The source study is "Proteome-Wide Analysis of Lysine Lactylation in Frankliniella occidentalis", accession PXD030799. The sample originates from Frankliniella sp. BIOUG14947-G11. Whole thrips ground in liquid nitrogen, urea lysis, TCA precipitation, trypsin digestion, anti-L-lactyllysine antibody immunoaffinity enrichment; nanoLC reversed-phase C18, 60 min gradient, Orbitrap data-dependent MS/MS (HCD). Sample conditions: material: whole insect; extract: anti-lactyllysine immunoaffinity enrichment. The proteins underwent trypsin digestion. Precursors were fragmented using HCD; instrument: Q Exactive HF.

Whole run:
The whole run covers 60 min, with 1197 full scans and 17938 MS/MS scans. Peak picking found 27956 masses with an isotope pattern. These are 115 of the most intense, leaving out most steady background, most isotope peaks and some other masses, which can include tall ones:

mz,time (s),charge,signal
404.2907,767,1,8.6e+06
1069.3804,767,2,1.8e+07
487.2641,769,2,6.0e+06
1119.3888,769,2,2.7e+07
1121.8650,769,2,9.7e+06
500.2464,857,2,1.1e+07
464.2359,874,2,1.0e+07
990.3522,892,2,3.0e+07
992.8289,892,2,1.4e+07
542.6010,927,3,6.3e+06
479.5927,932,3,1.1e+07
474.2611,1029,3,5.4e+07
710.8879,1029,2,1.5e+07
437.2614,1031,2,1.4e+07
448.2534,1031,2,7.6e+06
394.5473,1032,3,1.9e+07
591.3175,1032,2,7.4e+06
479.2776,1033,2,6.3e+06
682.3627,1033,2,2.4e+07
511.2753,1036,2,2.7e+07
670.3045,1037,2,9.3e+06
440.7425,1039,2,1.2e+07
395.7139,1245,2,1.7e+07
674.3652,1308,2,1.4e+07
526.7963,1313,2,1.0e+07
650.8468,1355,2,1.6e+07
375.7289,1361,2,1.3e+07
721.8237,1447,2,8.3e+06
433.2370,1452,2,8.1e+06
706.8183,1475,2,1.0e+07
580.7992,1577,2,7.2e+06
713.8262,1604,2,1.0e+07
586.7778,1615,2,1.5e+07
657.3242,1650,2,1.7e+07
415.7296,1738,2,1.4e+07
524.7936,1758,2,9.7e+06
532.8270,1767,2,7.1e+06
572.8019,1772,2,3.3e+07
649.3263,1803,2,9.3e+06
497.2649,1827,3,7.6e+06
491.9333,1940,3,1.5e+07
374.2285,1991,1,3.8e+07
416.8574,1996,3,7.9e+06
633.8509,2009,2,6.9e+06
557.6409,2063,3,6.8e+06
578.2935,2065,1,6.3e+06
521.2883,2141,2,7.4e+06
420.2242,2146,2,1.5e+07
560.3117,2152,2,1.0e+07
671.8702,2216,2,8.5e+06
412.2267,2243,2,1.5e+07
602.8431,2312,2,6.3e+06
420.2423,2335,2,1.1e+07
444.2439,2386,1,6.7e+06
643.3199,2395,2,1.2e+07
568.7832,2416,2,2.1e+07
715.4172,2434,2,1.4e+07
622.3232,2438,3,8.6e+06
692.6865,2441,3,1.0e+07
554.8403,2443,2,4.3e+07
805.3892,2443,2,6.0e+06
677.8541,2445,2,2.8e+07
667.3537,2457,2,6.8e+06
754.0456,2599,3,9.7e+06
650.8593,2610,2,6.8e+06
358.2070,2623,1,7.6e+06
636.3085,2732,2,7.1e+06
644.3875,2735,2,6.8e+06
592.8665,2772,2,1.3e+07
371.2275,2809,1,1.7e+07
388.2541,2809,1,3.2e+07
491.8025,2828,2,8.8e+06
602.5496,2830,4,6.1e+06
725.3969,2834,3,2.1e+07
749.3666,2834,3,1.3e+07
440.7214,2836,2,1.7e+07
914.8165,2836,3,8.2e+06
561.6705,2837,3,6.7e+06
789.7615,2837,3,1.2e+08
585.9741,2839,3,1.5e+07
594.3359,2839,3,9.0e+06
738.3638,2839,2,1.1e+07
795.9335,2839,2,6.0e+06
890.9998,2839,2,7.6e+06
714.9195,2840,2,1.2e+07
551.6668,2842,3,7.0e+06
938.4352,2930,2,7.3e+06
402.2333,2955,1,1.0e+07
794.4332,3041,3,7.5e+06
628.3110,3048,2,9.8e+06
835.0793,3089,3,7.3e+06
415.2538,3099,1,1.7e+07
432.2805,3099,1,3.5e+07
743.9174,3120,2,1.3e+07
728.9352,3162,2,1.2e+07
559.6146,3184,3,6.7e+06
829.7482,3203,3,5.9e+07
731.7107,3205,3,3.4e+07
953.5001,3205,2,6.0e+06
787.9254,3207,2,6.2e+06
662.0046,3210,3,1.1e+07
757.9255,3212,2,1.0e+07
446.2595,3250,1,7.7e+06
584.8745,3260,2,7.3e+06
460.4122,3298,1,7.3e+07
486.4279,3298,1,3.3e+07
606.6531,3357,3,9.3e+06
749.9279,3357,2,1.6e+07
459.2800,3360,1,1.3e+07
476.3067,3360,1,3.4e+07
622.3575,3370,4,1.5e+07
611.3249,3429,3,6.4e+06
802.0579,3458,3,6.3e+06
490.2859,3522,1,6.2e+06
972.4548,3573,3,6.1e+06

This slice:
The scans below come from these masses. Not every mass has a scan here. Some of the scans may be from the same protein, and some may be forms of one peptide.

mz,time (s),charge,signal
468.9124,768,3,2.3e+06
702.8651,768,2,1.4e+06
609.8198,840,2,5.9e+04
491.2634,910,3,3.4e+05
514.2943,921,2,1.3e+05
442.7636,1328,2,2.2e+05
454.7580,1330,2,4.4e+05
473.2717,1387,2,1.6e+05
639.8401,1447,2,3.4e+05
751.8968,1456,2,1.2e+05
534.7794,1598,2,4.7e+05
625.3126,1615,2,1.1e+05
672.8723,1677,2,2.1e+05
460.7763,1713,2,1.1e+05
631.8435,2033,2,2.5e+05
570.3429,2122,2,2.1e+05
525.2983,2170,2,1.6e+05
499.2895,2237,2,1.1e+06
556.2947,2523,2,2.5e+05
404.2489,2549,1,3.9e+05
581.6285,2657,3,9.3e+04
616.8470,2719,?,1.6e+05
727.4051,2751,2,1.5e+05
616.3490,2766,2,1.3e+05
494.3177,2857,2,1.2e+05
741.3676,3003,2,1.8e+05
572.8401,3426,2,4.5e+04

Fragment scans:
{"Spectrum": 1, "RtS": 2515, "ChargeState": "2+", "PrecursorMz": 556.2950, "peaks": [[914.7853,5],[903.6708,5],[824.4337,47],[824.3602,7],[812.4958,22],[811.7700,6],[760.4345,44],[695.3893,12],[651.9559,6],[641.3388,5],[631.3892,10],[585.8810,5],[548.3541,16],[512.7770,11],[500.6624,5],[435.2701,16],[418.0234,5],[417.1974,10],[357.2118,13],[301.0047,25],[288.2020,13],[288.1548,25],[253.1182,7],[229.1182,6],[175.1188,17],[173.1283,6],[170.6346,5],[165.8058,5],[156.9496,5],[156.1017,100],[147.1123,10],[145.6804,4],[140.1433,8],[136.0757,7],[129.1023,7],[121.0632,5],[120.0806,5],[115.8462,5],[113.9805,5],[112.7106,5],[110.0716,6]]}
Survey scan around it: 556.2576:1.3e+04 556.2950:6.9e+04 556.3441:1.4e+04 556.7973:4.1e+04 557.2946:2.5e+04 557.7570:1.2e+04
Sequence: SK[Lactyl]EM[Oxidation]LFIR
Estimated confidence: fairly high, 90%
Other candidates: none
Peak annotations: 120.0806 -> immonium F, 175.1188 -> y1, 288.1548 -> b2, 288.2020 -> y2, 417.1974 -> b3, 435.2701 -> y3, 512.7770 -> y7^2, 548.3541 -> y4, 631.3892 -> y5-CH4SO, 695.3893 -> y5, 760.4345 -> y6-CH4SO, 824.4337 -> y6

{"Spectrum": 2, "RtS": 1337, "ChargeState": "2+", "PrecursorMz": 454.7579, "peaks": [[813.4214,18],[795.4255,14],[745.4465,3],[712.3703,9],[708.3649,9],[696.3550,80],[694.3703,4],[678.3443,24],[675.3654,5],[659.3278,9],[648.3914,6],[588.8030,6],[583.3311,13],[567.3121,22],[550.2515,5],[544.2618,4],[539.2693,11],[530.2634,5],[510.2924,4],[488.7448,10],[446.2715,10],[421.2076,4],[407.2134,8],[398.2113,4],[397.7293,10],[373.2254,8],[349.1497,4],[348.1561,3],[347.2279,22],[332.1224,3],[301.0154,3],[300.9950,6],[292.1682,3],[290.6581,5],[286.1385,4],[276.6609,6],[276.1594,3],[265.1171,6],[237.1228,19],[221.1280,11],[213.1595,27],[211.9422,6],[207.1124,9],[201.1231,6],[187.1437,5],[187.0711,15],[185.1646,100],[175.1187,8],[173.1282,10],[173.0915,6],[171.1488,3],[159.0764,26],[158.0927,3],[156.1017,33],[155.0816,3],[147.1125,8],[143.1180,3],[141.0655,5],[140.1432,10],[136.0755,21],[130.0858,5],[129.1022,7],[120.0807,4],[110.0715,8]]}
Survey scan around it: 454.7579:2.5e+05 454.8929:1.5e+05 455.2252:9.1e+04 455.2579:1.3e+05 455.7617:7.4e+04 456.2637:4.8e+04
Sequence: LVEGYK[Lactyl]K
Estimated confidence: fairly high, 90%
Other candidates: none
Peak annotations: 129.1022 -> y1-H2O, 130.0858 -> y1-NH3, 136.0755 -> immonium Y, 147.1125 -> y1, 159.0764 -> int. EG-CO, 185.1646 -> a2, 187.0711 -> int. EG, 213.1595 -> b2, 286.1385 -> int. VEG, 347.2279 -> y2, 398.2113 -> y6^2, 421.2076 -> int. GYK[Lactyl], 510.2924 -> y3, 550.2515 -> int. EGYK[Lactyl], 567.3121 -> y4, 678.3443 -> y5-H2O, 696.3550 -> y5, 795.4255 -> y6

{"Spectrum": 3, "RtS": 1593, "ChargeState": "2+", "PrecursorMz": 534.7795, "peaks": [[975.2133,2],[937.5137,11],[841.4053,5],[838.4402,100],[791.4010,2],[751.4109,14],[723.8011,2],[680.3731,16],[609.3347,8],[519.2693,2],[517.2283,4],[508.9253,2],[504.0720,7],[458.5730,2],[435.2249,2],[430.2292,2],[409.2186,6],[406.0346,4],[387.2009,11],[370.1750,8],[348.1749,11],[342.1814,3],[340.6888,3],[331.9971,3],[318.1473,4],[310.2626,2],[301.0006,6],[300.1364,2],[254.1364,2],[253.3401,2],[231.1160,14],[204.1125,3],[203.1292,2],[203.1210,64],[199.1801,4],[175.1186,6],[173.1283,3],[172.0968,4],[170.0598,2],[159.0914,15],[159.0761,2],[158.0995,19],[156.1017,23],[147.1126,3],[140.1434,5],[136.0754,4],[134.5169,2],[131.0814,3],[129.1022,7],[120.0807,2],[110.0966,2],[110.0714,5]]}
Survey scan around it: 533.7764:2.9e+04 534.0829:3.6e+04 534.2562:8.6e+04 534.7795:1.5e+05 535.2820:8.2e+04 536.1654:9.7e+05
Sequence: MVSAAK[Lactyl]YAR
Estimated confidence: fairly high, 90%
Other candidates: none
Peak annotations: 131.0814 -> int. SA-CO, 136.0754 -> immonium Y, 159.0761 -> int. SA, 175.1186 -> y1, 203.1210 -> a2, 231.1160 -> b2, 300.1364 -> b3-H2O, 318.1473 -> b3, 340.6888 -> y5^2, 409.2186 -> y3, 430.2292 -> int. SAAK[Lactyl], 435.2249 -> int. AK[Lactyl]Y, 609.3347 -> y4, 680.3731 -> y5, 751.4109 -> y6, 838.4402 -> y7, 937.5137 -> y8

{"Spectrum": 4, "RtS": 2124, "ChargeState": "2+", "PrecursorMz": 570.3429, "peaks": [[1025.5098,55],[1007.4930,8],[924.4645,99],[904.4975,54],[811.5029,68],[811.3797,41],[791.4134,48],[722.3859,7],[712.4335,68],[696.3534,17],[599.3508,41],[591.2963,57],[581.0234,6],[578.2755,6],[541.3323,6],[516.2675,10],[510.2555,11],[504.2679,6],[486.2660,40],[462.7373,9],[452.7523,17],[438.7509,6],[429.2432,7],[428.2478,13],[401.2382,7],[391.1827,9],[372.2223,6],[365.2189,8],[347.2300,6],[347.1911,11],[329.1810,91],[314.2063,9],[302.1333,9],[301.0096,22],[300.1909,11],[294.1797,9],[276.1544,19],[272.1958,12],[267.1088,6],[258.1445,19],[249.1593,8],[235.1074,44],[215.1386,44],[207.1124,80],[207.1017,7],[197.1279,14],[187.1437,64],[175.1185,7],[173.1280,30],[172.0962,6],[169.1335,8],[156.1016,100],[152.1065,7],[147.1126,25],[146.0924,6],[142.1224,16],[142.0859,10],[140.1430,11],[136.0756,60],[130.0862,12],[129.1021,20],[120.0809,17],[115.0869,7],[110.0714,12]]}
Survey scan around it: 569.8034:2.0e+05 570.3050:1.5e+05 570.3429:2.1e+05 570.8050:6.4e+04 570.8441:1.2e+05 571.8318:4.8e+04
Sequence: GAK[Lactyl]VLLGGGPAK
Estimated confidence: fairly high, 90%
Other candidates: none
Peak annotations: 129.1021 -> y1-H2O, 130.0862 -> y1-NH3, 147.1126 -> y1, 329.1810 -> b3, 372.2223 -> y4, 428.2478 -> b4, 429.2432 -> y5, 486.2660 -> y6, 541.3323 -> b5, 599.3508 -> y7, 712.4335 -> y8, 811.5029 -> y9

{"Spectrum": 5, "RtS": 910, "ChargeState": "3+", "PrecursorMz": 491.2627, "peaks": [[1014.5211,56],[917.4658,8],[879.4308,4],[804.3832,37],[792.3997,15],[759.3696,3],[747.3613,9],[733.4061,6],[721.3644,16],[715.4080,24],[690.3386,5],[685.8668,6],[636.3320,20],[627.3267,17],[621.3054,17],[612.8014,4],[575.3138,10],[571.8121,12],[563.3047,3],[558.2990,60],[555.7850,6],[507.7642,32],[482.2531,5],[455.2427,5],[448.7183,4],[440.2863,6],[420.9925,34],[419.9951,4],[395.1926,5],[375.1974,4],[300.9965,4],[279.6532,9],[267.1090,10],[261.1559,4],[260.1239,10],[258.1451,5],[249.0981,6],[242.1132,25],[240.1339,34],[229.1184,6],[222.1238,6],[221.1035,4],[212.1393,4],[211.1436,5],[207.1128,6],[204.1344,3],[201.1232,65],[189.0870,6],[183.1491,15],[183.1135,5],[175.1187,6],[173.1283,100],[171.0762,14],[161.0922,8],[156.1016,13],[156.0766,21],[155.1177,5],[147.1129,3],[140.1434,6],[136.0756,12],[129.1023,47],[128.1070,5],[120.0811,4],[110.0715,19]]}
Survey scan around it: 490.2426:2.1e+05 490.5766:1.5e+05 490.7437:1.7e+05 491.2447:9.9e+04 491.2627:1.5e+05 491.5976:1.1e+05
Sequence: TVEKPIGGDK[Lactyl]NGGK
Estimated confidence: fairly high, 90%
Other candidates: none
Peak annotations: 129.1023 -> y1-H2O, 147.1129 -> y1, 173.1283 -> a2, 183.1135 -> b2-H2O, 183.1491 -> int. PI-CO, 201.1232 -> b2, 204.1344 -> y2, 211.1436 -> int. PI, 229.1184 -> int. VE, 240.1339 -> int. EK-H2O, 258.1451 -> int. EK, 261.1559 -> y3, 375.1974 -> y4, 507.7642 -> y10^2, 571.8121 -> y11^2, 575.3138 -> y5, 627.3267 -> y12-H2O^2, 636.3320 -> y12^2, 685.8668 -> y13^2, 690.3386 -> y6, 747.3613 -> y7, 804.3832 -> y8, 917.4658 -> y9, 1014.5211 -> y10

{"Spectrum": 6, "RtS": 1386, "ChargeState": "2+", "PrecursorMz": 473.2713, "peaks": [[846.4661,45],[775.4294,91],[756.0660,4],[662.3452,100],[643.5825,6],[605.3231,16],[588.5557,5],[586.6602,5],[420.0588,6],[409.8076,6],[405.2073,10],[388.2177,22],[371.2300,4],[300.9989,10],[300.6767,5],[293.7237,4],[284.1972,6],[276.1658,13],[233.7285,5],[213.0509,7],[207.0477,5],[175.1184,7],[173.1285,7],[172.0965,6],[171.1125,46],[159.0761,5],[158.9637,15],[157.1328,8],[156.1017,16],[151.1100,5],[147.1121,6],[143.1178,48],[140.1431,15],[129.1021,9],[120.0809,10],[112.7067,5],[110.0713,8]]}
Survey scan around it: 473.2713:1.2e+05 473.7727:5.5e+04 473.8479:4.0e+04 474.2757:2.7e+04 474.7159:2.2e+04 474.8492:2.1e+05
Sequence: VALGK[Lactyl]ETR
Estimated confidence: fairly high, 90%
Other candidates: none
Peak annotations: 143.1178 -> a2, 171.1125 -> b2, 175.1184 -> y1, 276.1658 -> y2, 284.1972 -> b3, 371.2300 -> int. LGK[Lactyl], 388.2177 -> y6^2, 405.2073 -> y3, 605.3231 -> y4, 662.3452 -> y5, 775.4294 -> y6, 846.4661 -> y7

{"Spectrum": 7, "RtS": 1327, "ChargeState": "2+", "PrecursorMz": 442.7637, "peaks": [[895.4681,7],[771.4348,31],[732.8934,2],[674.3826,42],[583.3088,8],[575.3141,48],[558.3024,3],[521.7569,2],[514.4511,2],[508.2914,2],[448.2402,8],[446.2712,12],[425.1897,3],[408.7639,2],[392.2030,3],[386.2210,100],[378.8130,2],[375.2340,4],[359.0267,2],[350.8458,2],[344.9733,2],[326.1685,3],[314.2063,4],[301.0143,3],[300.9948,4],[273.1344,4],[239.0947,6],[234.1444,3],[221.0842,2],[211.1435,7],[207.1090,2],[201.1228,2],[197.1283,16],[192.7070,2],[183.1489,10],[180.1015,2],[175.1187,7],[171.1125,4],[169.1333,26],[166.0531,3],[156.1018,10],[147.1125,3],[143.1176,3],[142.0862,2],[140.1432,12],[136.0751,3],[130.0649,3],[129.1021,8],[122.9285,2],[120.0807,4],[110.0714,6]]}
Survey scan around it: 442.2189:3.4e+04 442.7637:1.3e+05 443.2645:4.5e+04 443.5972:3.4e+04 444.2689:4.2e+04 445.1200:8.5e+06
Sequence: IPVEAK[Lactyl]R
Estimated confidence: fairly high, 90%
Other candidates: none
Peak annotations: 169.1333 -> int. PV-CO, 175.1187 -> y1, 183.1489 -> a2, 197.1283 -> int. PV, 211.1435 -> b2, 326.1685 -> int. PVE, 375.2340 -> y2, 386.2210 -> y6^2, 446.2712 -> y3, 575.3141 -> y4, 674.3826 -> y5, 771.4348 -> y6

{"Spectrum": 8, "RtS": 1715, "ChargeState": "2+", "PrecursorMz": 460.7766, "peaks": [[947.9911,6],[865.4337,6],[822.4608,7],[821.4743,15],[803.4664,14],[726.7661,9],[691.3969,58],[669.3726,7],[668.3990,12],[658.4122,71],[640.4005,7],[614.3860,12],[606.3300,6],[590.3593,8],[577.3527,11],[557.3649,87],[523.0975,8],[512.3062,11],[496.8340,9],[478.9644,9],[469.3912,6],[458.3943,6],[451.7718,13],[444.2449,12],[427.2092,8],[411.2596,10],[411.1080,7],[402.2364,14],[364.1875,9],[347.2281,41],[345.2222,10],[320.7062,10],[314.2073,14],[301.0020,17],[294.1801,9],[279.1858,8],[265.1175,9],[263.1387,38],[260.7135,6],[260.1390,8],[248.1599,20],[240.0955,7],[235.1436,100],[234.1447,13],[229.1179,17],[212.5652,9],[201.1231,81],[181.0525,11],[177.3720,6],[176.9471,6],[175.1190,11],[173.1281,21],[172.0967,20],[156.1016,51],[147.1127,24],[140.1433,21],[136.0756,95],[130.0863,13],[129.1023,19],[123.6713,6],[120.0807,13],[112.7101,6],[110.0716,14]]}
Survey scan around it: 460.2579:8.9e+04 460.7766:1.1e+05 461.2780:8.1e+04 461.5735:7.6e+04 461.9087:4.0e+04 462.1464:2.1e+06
Sequence: VYTPLK[Lactyl]K
Estimated confidence: fairly high, 90%
Other candidates: none
Peak annotations: 129.1023 -> y1-H2O, 130.0863 -> y1-NH3, 136.0756 -> immonium Y, 147.1127 -> y1, 235.1436 -> a2, 263.1387 -> b2, 265.1175 -> int. YT, 279.1858 -> y4^2, 314.2073 -> int. LK[Lactyl], 320.7062 -> y5-H2O^2, 347.2281 -> y2, 364.1875 -> b3, 402.2364 -> y6-H2O^2, 411.2596 -> int. PLK[Lactyl], 451.7718 -> precursor-H2O^2, 512.3062 -> int. TPLK[Lactyl], 557.3649 -> y4, 640.4005 -> y5-H2O, 658.4122 -> y5, 803.4664 -> y6-H2O, 821.4743 -> y6

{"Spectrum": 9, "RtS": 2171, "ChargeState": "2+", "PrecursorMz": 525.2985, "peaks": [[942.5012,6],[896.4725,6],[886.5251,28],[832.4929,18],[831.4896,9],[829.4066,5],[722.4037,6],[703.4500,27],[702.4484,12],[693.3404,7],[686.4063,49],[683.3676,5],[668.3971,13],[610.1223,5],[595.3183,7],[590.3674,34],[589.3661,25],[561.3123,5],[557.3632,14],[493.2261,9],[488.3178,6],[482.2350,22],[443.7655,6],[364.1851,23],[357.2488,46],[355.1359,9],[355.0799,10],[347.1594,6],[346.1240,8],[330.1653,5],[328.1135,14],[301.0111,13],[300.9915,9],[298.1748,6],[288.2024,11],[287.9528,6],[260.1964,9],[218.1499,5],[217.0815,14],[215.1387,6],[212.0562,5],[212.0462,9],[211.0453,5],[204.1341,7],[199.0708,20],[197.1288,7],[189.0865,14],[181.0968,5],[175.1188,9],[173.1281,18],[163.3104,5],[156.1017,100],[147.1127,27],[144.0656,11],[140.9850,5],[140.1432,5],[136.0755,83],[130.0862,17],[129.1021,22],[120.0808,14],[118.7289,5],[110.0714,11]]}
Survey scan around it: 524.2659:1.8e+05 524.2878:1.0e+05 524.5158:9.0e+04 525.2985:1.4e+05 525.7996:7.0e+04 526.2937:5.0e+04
Sequence: YK[Lactyl]ESLPLK
Estimated confidence: fairly high, 90%
Other candidates: none
Peak annotations: 129.1021 -> y1-H2O, 130.0862 -> y1-NH3, 136.0755 -> immonium Y, 147.1127 -> y1, 260.1964 -> y2, 298.1748 -> int. SLP, 330.1653 -> int. ESL, 347.1594 -> b2-NH3, 357.2488 -> y3, 364.1851 -> b2, 443.7655 -> y7^2, 493.2261 -> b3, 557.3632 -> y5, 668.3971 -> y6-H2O, 686.4063 -> y6, 693.3404 -> b5, 886.5251 -> y7

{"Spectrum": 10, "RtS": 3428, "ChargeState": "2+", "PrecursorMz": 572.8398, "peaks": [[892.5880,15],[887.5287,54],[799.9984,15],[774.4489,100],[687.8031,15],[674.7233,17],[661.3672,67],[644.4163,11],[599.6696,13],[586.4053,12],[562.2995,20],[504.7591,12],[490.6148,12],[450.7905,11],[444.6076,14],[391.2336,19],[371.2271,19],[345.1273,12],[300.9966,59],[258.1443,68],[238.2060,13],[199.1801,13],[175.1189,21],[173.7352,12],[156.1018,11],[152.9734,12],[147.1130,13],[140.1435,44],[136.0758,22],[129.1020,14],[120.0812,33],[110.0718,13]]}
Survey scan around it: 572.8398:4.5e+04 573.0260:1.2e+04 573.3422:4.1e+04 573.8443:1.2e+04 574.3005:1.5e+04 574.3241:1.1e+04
Sequence: SGLLLVNGPFK
Estimated confidence: high, 99%
Other candidates: none
Peak annotations: 120.0812 -> immonium F, 129.1020 -> y1-H2O, 147.1130 -> y1, 258.1443 -> b3, 371.2271 -> b4, 391.2336 -> y3, 562.2995 -> y5, 661.3672 -> y6, 774.4489 -> y7, 887.5287 -> y8

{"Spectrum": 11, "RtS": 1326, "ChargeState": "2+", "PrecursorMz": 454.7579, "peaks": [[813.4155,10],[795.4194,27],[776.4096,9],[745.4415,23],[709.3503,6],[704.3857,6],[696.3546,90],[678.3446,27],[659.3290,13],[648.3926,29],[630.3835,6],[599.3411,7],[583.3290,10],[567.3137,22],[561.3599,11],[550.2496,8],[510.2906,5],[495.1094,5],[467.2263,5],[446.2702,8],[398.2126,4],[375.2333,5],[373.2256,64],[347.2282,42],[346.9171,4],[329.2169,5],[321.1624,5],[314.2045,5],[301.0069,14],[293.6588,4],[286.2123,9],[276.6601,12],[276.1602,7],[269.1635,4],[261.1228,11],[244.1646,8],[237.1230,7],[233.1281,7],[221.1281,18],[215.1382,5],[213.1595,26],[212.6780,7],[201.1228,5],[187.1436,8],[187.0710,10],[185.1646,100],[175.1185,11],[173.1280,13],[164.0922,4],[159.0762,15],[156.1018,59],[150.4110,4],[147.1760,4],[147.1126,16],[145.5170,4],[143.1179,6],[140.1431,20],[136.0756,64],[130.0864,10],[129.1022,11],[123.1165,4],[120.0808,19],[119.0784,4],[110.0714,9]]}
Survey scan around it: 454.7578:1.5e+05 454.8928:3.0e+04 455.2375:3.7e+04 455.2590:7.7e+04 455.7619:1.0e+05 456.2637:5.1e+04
The same precursor as scan 2 and at about the same time. The peaks in common include scan 2's b2, y1, y2, y3, y4, y5, y6 and y6^2.
Sequence: LVEGYK[Lactyl]K
Estimated confidence: fairly high, 90%
Other candidates: none
Peak annotations: 129.1022 -> y1-H2O, 130.0864 -> y1-NH3, 136.0756 -> immonium Y, 147.1126 -> y1, 159.0762 -> int. EG-CO, 185.1646 -> a2, 187.0710 -> int. EG, 213.1595 -> b2, 314.2045 -> a3, 329.2169 -> y2-H2O, 347.2282 -> y2, 398.2126 -> y6^2, 510.2906 -> y3, 550.2496 -> int. EGYK[Lactyl], 567.3137 -> y4, 678.3446 -> y5-H2O, 696.3546 -> y5, 795.4194 -> y6

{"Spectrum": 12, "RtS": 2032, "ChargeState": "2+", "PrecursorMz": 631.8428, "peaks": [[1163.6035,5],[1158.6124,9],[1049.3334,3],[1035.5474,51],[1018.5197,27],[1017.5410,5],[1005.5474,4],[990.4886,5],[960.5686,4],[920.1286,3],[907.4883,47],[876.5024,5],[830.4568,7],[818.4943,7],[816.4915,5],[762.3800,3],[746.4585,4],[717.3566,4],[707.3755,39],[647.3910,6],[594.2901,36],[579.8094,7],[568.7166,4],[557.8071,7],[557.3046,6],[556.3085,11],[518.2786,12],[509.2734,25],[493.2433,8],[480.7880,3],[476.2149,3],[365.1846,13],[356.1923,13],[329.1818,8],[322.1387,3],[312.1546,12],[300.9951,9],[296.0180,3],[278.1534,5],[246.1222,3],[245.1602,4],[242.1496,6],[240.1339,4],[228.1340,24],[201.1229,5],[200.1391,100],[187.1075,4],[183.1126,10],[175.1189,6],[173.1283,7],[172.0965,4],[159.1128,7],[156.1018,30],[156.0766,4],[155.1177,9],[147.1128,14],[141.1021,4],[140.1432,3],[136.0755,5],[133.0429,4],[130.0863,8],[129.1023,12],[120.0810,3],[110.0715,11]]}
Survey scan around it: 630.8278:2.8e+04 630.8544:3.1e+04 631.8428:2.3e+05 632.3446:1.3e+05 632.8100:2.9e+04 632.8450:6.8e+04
Sequence: NIQK[Lactyl]ITQSMK
Estimated confidence: fairly high, 90%
Other candidates: none
Peak annotations: 129.1023 -> y1-H2O, 130.0863 -> y1-NH3, 147.1128 -> y1, 200.1391 -> a2, 228.1340 -> b2, 242.1496 -> int. IQ, 278.1534 -> y2, 329.1818 -> int. QK[Lactyl], 356.1923 -> b3, 365.1846 -> y3, 476.2149 -> y4-NH3, 493.2433 -> y4, 509.2734 -> y8-H2O^2, 518.2786 -> y8^2, 556.3085 -> b4, 594.2901 -> y5, 707.3755 -> y6, 907.4883 -> y7, 1017.5410 -> y8-H2O, 1018.5197 -> y8-NH3, 1035.5474 -> y8

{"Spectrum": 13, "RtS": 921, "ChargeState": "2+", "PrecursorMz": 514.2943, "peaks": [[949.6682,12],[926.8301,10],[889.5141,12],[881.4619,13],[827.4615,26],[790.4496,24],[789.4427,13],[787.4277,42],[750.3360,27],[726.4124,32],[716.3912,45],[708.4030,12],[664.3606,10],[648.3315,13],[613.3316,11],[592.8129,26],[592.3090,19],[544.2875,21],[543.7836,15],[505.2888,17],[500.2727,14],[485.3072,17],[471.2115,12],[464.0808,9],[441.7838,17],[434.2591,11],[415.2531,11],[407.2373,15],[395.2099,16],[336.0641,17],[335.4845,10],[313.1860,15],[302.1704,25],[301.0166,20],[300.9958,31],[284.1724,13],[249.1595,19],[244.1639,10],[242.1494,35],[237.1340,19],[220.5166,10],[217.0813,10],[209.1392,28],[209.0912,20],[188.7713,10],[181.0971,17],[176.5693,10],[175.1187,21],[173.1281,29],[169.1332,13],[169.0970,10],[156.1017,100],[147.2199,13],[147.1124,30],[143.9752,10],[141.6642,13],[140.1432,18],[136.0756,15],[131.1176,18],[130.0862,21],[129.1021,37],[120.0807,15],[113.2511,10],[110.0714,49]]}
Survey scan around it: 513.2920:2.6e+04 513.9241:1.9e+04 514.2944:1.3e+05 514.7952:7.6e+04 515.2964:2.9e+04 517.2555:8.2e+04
Sequence: K[Lactyl]TITEVHK
Estimated confidence: fairly high, 85%
Other candidates: none
Peak annotations: 110.0714 -> immonium H, 129.1021 -> y1-H2O, 130.0862 -> y1-NH3, 147.1124 -> y1, 173.1281 -> a1, 284.1724 -> y2, 302.1704 -> b2, 415.2531 -> b3, 505.2888 -> precursor-H2O^2, 613.3316 -> y5, 708.4030 -> y6-H2O, 726.4124 -> y6, 827.4615 -> y7, 881.4619 -> b7

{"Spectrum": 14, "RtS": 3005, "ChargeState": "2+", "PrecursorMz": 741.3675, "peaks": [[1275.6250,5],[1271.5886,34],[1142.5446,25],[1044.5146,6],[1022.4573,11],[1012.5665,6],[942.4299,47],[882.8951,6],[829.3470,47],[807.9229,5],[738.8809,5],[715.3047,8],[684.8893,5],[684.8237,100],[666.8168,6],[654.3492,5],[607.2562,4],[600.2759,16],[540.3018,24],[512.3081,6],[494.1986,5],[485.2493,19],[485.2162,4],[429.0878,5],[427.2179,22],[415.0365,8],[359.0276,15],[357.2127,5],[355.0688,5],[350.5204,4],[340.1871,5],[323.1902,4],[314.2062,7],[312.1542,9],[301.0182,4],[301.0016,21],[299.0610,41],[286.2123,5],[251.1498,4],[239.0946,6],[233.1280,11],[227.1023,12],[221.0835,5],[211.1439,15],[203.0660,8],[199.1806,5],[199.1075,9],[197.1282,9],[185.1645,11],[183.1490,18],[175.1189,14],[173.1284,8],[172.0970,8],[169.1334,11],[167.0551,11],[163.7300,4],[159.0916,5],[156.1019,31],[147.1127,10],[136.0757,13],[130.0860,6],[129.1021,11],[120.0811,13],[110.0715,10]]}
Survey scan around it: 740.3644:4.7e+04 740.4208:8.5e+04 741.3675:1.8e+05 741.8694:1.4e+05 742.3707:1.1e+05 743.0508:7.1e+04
Sequence: LPEK[Lactyl]INDDYFR
Estimated confidence: fairly high, 90%
Other candidates: none
Peak annotations: 120.0811 -> immonium F, 136.0757 -> immonium Y, 175.1189 -> y1, 183.1490 -> a2, 199.1075 -> int. PE-CO, 211.1439 -> b2, 227.1023 -> int. PE, 286.2123 -> int. K[Lactyl]I-CO, 314.2062 -> int. K[Lactyl]I, 340.1871 -> b3, 427.2179 -> int. PEK[Lactyl], 485.2493 -> y3, 512.3081 -> a4, 540.3018 -> b4, 600.2759 -> y4, 654.3492 -> int. PEK[Lactyl]IN, 684.8237 -> y10^2, 715.3047 -> y5, 829.3470 -> y6, 942.4299 -> y7, 1142.5446 -> y8, 1271.5886 -> y9

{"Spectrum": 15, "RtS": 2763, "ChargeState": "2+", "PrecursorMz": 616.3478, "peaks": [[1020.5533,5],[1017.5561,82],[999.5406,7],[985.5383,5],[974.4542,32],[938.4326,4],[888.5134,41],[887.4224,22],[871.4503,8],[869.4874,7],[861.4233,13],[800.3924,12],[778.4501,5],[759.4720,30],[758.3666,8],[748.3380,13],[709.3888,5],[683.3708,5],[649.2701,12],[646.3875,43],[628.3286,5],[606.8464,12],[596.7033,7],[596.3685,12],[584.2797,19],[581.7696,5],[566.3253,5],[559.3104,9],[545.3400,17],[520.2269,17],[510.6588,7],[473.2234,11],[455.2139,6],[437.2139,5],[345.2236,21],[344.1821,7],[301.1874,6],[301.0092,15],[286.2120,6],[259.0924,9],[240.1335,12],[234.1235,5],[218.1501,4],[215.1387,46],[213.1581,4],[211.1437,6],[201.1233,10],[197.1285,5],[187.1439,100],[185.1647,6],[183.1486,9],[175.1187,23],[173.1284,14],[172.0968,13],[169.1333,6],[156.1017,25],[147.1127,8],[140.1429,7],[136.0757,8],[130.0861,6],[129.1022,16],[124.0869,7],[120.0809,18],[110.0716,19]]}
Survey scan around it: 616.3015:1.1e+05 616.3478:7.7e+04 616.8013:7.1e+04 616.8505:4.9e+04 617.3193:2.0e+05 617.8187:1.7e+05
Sequence: TLEEITK[Lactyl]GLR
Estimated confidence: fairly high, 90%
Other candidates: none
Peak annotations: 175.1187 -> y1, 187.1439 -> a2, 197.1285 -> b2-H2O, 215.1387 -> b2, 259.0924 -> int. EE, 344.1821 -> b3, 345.2236 -> y3, 455.2139 -> b4-H2O, 473.2234 -> b4, 545.3400 -> y4, 646.3875 -> y5, 759.4720 -> y6, 888.5134 -> y7, 999.5406 -> y8-H2O, 1017.5561 -> y8

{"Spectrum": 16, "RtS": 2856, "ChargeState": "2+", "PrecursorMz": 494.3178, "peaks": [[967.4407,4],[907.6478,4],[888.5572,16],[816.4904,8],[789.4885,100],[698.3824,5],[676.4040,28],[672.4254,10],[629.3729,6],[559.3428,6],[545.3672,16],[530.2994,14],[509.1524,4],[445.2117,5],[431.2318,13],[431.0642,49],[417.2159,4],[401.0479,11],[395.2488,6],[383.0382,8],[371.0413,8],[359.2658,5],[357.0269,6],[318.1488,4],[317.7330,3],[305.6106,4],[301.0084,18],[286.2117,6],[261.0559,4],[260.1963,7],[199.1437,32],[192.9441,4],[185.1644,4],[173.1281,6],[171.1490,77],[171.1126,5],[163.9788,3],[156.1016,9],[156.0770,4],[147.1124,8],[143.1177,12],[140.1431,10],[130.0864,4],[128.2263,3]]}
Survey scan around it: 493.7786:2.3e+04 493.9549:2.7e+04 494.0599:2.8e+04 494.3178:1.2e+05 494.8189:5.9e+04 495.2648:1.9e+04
Sequence: VVLMK[Carboxymethyl]VLK
Estimated confidence: medium, 75%
Other candidates: none
Peak annotations: 130.0864 -> y1-NH3, 147.1124 -> y1, 171.1490 -> a2, 199.1437 -> b2, 260.1963 -> y2, 318.1488 -> int. MK[Carboxymethyl], 359.2658 -> y3, 395.2488 -> y6^2, 417.2159 -> int. MK[Carboxymethyl]V, 431.2318 -> int. LMK[Carboxymethyl], 530.2994 -> int. VLMK[Carboxymethyl], 545.3672 -> y4, 629.3729 -> b5, 676.4040 -> y5, 789.4885 -> y6, 888.5572 -> y7

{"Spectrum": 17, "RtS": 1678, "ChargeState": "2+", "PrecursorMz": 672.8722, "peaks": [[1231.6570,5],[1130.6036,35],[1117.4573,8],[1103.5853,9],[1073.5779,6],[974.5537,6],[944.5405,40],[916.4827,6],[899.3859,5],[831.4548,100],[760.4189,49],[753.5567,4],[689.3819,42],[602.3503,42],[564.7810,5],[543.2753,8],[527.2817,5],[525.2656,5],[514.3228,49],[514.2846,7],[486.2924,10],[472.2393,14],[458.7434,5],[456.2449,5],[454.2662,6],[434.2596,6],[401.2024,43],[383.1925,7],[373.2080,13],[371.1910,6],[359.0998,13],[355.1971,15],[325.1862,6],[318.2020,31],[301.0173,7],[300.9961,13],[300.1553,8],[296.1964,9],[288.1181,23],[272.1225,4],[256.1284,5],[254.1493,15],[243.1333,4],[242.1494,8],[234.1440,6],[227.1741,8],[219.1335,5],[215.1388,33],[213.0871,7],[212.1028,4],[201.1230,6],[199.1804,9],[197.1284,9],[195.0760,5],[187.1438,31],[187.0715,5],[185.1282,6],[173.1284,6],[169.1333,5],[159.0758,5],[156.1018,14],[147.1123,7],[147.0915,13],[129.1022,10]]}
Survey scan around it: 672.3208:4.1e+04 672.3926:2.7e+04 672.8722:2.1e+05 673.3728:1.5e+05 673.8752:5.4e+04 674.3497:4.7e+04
Sequence: ITGEIAASPAK[Lactyl]SK
Estimated confidence: fairly high, 90%
Other candidates: none
Peak annotations: 129.1022 -> y1-H2O, 147.1123 -> y1, 159.0758 -> int. TG, 185.1282 -> int. IA, 187.0715 -> int. GE, 187.1438 -> a2, 197.1284 -> b2-H2O, 215.1388 -> b2, 234.1440 -> y2, 243.1333 -> int. EI, 254.1493 -> b3-H2O, 256.1284 -> int. ASP, 288.1181 -> int. TGE, 300.1553 -> int. GEI, 371.1910 -> int. GEIA, 373.2080 -> a4, 383.1925 -> b4-H2O, 401.2024 -> b4, 434.2596 -> y3, 456.2449 -> int. SPAK[Lactyl], 486.2924 -> a5, 514.2846 -> b5, 602.3503 -> y5, 689.3819 -> y6, 760.4189 -> y7, 831.4548 -> y8, 944.5405 -> y9, 1073.5779 -> y10, 1130.6036 -> y11, 1231.6570 -> y12

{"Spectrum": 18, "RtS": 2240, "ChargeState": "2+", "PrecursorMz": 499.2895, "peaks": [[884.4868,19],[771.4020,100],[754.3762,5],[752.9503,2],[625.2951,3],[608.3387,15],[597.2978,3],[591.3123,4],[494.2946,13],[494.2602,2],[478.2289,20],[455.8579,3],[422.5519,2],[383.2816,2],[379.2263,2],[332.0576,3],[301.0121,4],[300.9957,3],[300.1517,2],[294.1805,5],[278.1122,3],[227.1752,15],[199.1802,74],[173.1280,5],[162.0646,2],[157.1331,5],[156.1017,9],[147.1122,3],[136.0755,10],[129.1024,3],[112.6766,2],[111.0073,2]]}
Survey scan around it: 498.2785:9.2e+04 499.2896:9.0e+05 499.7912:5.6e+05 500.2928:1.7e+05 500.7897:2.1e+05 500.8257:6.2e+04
Sequence: IIYNK[Lactyl]FK
Estimated confidence: fairly high, 90%
Other candidates: none
Peak annotations: 129.1024 -> y1-H2O, 136.0755 -> immonium Y, 147.1122 -> y1, 199.1802 -> a2, 227.1752 -> b2, 278.1122 -> int. YN, 294.1805 -> y2, 478.2289 -> int. YNK[Lactyl], 494.2946 -> y3, 591.3123 -> y4-NH3, 608.3387 -> y4, 625.2951 -> int. YNK[Lactyl]F, 754.3762 -> y5-NH3, 771.4020 -> y5, 884.4868 -> y6

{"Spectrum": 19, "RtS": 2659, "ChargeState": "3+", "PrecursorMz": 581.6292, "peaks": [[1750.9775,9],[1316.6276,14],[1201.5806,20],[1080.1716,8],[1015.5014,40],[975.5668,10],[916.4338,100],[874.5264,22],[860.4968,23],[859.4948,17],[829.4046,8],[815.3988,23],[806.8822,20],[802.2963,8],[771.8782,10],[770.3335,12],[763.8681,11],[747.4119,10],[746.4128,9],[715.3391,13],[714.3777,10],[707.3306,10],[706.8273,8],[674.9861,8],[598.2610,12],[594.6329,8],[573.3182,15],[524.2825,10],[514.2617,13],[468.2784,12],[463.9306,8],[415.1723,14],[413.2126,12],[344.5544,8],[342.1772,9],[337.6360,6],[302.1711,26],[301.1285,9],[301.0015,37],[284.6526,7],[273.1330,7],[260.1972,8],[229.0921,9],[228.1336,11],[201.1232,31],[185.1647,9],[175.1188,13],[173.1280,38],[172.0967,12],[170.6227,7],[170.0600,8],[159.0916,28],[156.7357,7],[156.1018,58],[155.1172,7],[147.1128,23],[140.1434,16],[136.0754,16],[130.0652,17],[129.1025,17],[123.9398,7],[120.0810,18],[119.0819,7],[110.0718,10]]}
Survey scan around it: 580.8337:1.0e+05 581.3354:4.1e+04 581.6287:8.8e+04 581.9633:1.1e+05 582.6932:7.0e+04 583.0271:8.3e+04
Sequence: ISINNWVSDK[Lactyl]THEK
Estimated confidence: fairly high, 90%
Other candidates: none
Peak annotations: 110.0718 -> immonium H, 129.1025 -> y1-H2O, 147.1128 -> y1, 159.0916 -> immonium W, 173.1280 -> a2, 201.1232 -> b2, 228.1336 -> int. IN, 229.0921 -> int. NN, 273.1330 -> int. NW-CO, 301.1285 -> int. NW, 302.1711 -> int. K[Lactyl]T, 342.1772 -> int. INN, 413.2126 -> y3, 415.1723 -> int. NNW, 514.2617 -> y4, 524.2825 -> b5-H2O, 706.8273 -> y11-NH3^2, 707.3306 -> y11-NH3^2 13C, 714.3777 -> y5, 715.3391 -> y11^2, 771.8782 -> y12^2, 806.8822 -> y13-NH3^2, 815.3988 -> y13^2, 829.4046 -> y6, 916.4338 -> y7, 1015.5014 -> y8, 1201.5806 -> y9

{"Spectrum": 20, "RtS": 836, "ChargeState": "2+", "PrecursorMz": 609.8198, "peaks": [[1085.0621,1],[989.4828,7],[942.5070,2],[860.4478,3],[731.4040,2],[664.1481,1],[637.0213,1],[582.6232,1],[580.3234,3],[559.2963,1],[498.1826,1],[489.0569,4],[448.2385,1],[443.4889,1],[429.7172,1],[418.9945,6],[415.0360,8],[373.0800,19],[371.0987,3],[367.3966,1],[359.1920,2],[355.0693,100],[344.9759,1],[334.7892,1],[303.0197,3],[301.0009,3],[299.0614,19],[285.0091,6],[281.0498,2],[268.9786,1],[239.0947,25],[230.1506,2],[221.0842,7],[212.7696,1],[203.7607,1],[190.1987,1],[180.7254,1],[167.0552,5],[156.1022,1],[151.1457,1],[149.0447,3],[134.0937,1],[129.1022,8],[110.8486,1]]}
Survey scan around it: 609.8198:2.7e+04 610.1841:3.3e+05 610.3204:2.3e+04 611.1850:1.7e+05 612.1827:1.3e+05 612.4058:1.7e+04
Sequence: TKEELDK[Lactyl]QR
Estimated confidence: low, 40%
Other candidates: none
Peak annotations: 230.1506 -> b2, 359.1920 -> b3, 559.2963 -> y8^2, 731.4040 -> y5, 860.4478 -> y6, 989.4828 -> y7

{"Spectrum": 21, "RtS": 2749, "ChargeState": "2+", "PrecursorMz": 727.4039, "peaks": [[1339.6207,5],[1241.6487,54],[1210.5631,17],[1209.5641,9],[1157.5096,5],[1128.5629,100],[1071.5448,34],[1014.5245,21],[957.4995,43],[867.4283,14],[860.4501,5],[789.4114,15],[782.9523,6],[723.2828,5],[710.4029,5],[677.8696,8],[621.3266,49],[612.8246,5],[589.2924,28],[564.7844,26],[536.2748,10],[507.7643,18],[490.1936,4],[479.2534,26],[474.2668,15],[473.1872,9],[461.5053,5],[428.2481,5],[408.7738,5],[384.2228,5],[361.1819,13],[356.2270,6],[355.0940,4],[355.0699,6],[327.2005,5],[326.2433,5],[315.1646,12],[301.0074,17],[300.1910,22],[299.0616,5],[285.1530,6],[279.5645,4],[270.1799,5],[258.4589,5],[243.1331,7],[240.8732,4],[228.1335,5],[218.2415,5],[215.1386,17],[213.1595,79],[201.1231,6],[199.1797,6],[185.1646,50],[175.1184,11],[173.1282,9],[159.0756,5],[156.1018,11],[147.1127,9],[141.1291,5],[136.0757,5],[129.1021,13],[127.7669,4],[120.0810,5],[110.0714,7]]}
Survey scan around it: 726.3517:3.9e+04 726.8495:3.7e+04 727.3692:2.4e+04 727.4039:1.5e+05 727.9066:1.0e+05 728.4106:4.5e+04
Sequence: VLLGGGPAK[Lactyl]DLGER
Estimated confidence: medium, 80%
Other candidates: none
Peak annotations: 175.1184 -> y1, 185.1646 -> a2, 213.1595 -> b2, 228.1335 -> int. LGG, 285.1530 -> int. LGGG, 326.2433 -> b3, 361.1819 -> y3, 474.2668 -> y4, 479.2534 -> y8^2, 507.7643 -> y9^2, 536.2748 -> y10^2, 564.7844 -> y11^2, 589.2924 -> y5, 621.3266 -> y12^2, 677.8696 -> y13^2, 789.4114 -> y6, 860.4501 -> y7, 957.4995 -> y8, 1014.5245 -> y9, 1071.5448 -> y10, 1128.5629 -> y11, 1241.6487 -> y12

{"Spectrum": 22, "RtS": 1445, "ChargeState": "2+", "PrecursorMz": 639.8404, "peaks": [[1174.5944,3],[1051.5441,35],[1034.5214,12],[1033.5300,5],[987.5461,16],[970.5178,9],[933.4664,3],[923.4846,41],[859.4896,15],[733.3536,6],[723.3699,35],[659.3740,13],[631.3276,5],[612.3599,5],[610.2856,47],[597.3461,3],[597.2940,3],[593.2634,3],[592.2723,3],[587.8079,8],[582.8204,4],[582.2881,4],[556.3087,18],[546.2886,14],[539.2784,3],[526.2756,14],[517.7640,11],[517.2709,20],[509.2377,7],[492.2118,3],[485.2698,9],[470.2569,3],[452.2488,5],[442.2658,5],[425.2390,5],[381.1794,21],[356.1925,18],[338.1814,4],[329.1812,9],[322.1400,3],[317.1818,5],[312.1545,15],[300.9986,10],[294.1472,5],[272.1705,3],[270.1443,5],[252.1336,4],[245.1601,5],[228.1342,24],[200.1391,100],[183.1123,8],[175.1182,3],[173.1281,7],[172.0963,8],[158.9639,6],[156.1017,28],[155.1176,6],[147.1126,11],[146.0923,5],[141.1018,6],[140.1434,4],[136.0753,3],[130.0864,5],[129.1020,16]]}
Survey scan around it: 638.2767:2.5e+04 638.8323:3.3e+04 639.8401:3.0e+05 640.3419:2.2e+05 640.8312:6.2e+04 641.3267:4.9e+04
Compared with scan 12, the neutral mass is about 16.00 Da heavier. Recurring here: scan 12's b2, b3, b4 and y1. Shifted by that mass: scan 12's y2 to 294.1472, y3 to 381.1794, y4 to 509.2377, y5 to 610.2856, y6 to 723.3699.
Sequence: NIQK[Lactyl]ITQSM[Oxidation]K
Estimated confidence: fairly high, 90%
Other candidates: none
Peak annotations: 129.1020 -> y1-H2O, 130.0864 -> y1-NH3, 147.1126 -> y1, 200.1391 -> a2, 228.1342 -> b2, 294.1472 -> y2, 317.1818 -> y3-CH4SO, 329.1812 -> int. QK[Lactyl], 338.1814 -> b3-H2O, 356.1925 -> b3, 381.1794 -> y3, 442.2658 -> int. IQK[Lactyl], 492.2118 -> y4-NH3, 509.2377 -> y4, 517.2709 -> y8-H2O^2, 517.7640 -> y8-NH3^2, 526.2756 -> y8^2, 539.2784 -> b4-NH3, 546.2886 -> y5-CH4SO, 556.3087 -> b4, 582.8204 -> y9^2, 592.2723 -> y5-H2O, 593.2634 -> y5-NH3, 610.2856 -> y5, 631.3276 -> precursor-NH3^2, 659.3740 -> y6-CH4SO, 723.3699 -> y6, 859.4896 -> y7-CH4SO, 923.4846 -> y7, 987.5461 -> y8-CH4SO, 1033.5300 -> y8-H2O, 1034.5214 -> y8-NH3, 1051.5441 -> y8

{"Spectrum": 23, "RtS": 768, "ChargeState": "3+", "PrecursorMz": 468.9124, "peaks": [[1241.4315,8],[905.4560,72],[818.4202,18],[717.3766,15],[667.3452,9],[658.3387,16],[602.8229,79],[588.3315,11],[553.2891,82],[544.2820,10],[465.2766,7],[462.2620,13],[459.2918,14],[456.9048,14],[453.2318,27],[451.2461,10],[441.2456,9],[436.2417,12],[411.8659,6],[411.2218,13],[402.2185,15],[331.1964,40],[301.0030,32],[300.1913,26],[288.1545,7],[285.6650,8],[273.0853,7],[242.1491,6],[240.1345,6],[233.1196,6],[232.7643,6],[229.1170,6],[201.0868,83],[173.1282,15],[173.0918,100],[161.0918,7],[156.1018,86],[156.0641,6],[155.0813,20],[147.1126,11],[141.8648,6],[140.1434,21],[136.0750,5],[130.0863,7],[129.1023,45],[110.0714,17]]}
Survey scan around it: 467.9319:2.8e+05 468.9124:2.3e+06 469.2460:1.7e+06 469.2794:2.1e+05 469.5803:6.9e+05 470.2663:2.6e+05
Sequence: AEVK[Lactyl]STEEKPSK
Estimated confidence: fairly high, 90%
Other candidates: none
Peak annotations: 129.1023 -> y1-H2O, 130.0863 -> y1-NH3, 147.1126 -> y1, 173.0918 -> a2, 201.0868 -> b2, 229.1170 -> int. EV, 285.6650 -> y5-H2O^2, 288.1545 -> int. K[Lactyl]S, 300.1913 -> int. VK[Lactyl], 331.1964 -> y3, 402.2185 -> y10^3, 453.2318 -> y8^2, 459.2918 -> y4, 544.2820 -> y9-H2O^2, 553.2891 -> y9^2, 588.3315 -> y5, 602.8229 -> y10^2, 658.3387 -> y11-H2O^2, 667.3452 -> y11^2, 717.3766 -> y6, 818.4202 -> y7, 905.4560 -> y8

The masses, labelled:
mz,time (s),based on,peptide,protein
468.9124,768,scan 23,AEVK[Lactyl]STEEKPSK,ATP synthase subunit gamma (A0A6J1RXL7)
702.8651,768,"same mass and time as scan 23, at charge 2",AEVK[Lactyl]STEEKPSK,ATP synthase subunit gamma (A0A6J1RXL7)
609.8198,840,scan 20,TKEELDK[Lactyl]QR (only a guess),"Phosphatidylinositol transfer protein alpha isoform isoform X1 (A0A6J1TN39), if the peptide is right"
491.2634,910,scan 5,TVEKPIGGDK[Lactyl]NGGK,Large ribosomal subunit protein eL6 (A0A6J1S7R7)
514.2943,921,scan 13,K[Lactyl]TITEVHK,Antichymotrypsin-2 isoform X1 (A0A6J1SAF8)
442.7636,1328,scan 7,IPVEAK[Lactyl]R,T-complex protein 1 subunit zeta (A0A6J1TDE4)
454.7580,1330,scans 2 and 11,LVEGYK[Lactyl]K,Antichymotrypsin-2 isoform X1 (A0A6J1SAF8)
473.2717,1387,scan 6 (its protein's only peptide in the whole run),VALGK[Lactyl]ETR,Venom allergen 3-like isoform X1 (A0A9C6X6C5) (rests on one peptide)
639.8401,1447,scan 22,NIQK[Lactyl]ITQSM[Oxidation]K,ATP synthase subunit gamma (A0A6J1RXL7)
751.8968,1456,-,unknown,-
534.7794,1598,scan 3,MVSAAK[Lactyl]YAR,ATP synthase subunit gamma (A0A6J1RXL7)
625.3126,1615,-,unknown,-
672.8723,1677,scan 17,ITGEIAASPAK[Lactyl]SK,"Succinate-semialdehyde dehydrogenase, mitochondrial (A0A6J1SJ92)"
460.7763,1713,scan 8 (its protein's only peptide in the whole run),VYTPLK[Lactyl]K,Aminopeptidase (A0A6J1RSW6) (rests on one peptide)
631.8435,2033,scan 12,NIQK[Lactyl]ITQSMK,ATP synthase subunit gamma (A0A6J1RXL7)
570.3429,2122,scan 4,GAK[Lactyl]VLLGGGPAK,"Succinate-semialdehyde dehydrogenase, mitochondrial (A0A6J1SJ92)"
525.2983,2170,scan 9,YK[Lactyl]ESLPLK,Adenosylhomocysteinase (A0A6J1SEM6)
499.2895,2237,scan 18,IIYNK[Lactyl]FK,ATP synthase subunit gamma (A0A6J1RXL7)
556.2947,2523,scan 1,SK[Lactyl]EM[Oxidation]LFIR,"Succinate-semialdehyde dehydrogenase, mitochondrial (A0A6J1SJ92)"
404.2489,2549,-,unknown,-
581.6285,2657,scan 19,ISINNWVSDK[Lactyl]THEK,Antichymotrypsin-2 isoform X1 (A0A6J1SAF8)
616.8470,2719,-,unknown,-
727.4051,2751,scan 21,VLLGGGPAK[Lactyl]DLGER (uncertain),"Succinate-semialdehyde dehydrogenase, mitochondrial (A0A6J1SJ92), if the peptide is right"
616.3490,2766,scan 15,TLEEITK[Lactyl]GLR,Antichymotrypsin-2 isoform X1 (A0A6J1SAF8)
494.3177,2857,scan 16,VVLMK[Carboxymethyl]VLK (uncertain),"Large ribosomal subunit protein eL6 (A0A6J1S7R7), if the peptide is right"
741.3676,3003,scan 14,LPEK[Lactyl]INDDYFR,Large ribosomal subunit protein eL6 (A0A6J1S7R7)
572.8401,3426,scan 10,SGLLLVNGPFK,Large ribosomal subunit protein eL6 (A0A6J1S7R7)

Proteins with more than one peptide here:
- Scans 1, 4 and 17: 3 peptides of Succinate-semialdehyde dehydrogenase, mitochondrial (LOC113208292, A0A6J1SJ92, Frankliniella occidentalis). These scans cover residues 144-162 and 371-382 of its 504 residues. Scan 21 may belong here too.
- Scans 2, 11, 13, 15 and 19: 4 peptides of Antichymotrypsin-2 isoform X1 (LOC113206353, A0A6J1SAF8, Frankliniella occidentalis). These scans cover residues 97-106, 149-162 and 179-192 of its 463 residues.
- Scans 3, 12, 18, 22 and 23: 4 peptides of ATP synthase subunit gamma (LOC113202851, A0A6J1RXL7, Frankliniella occidentalis). These scans cover residues 39-57, 79-90 and 179-185 of its 291 residues.
- Scans 5, 10 and 14: 3 peptides of Large ribosomal subunit protein eL6 (LOC113205726, A0A6J1S7R7, Frankliniella occidentalis). These scans cover residues 67-80, 144-154 and 182-192 of its 265 residues. Scan 16 may belong here too.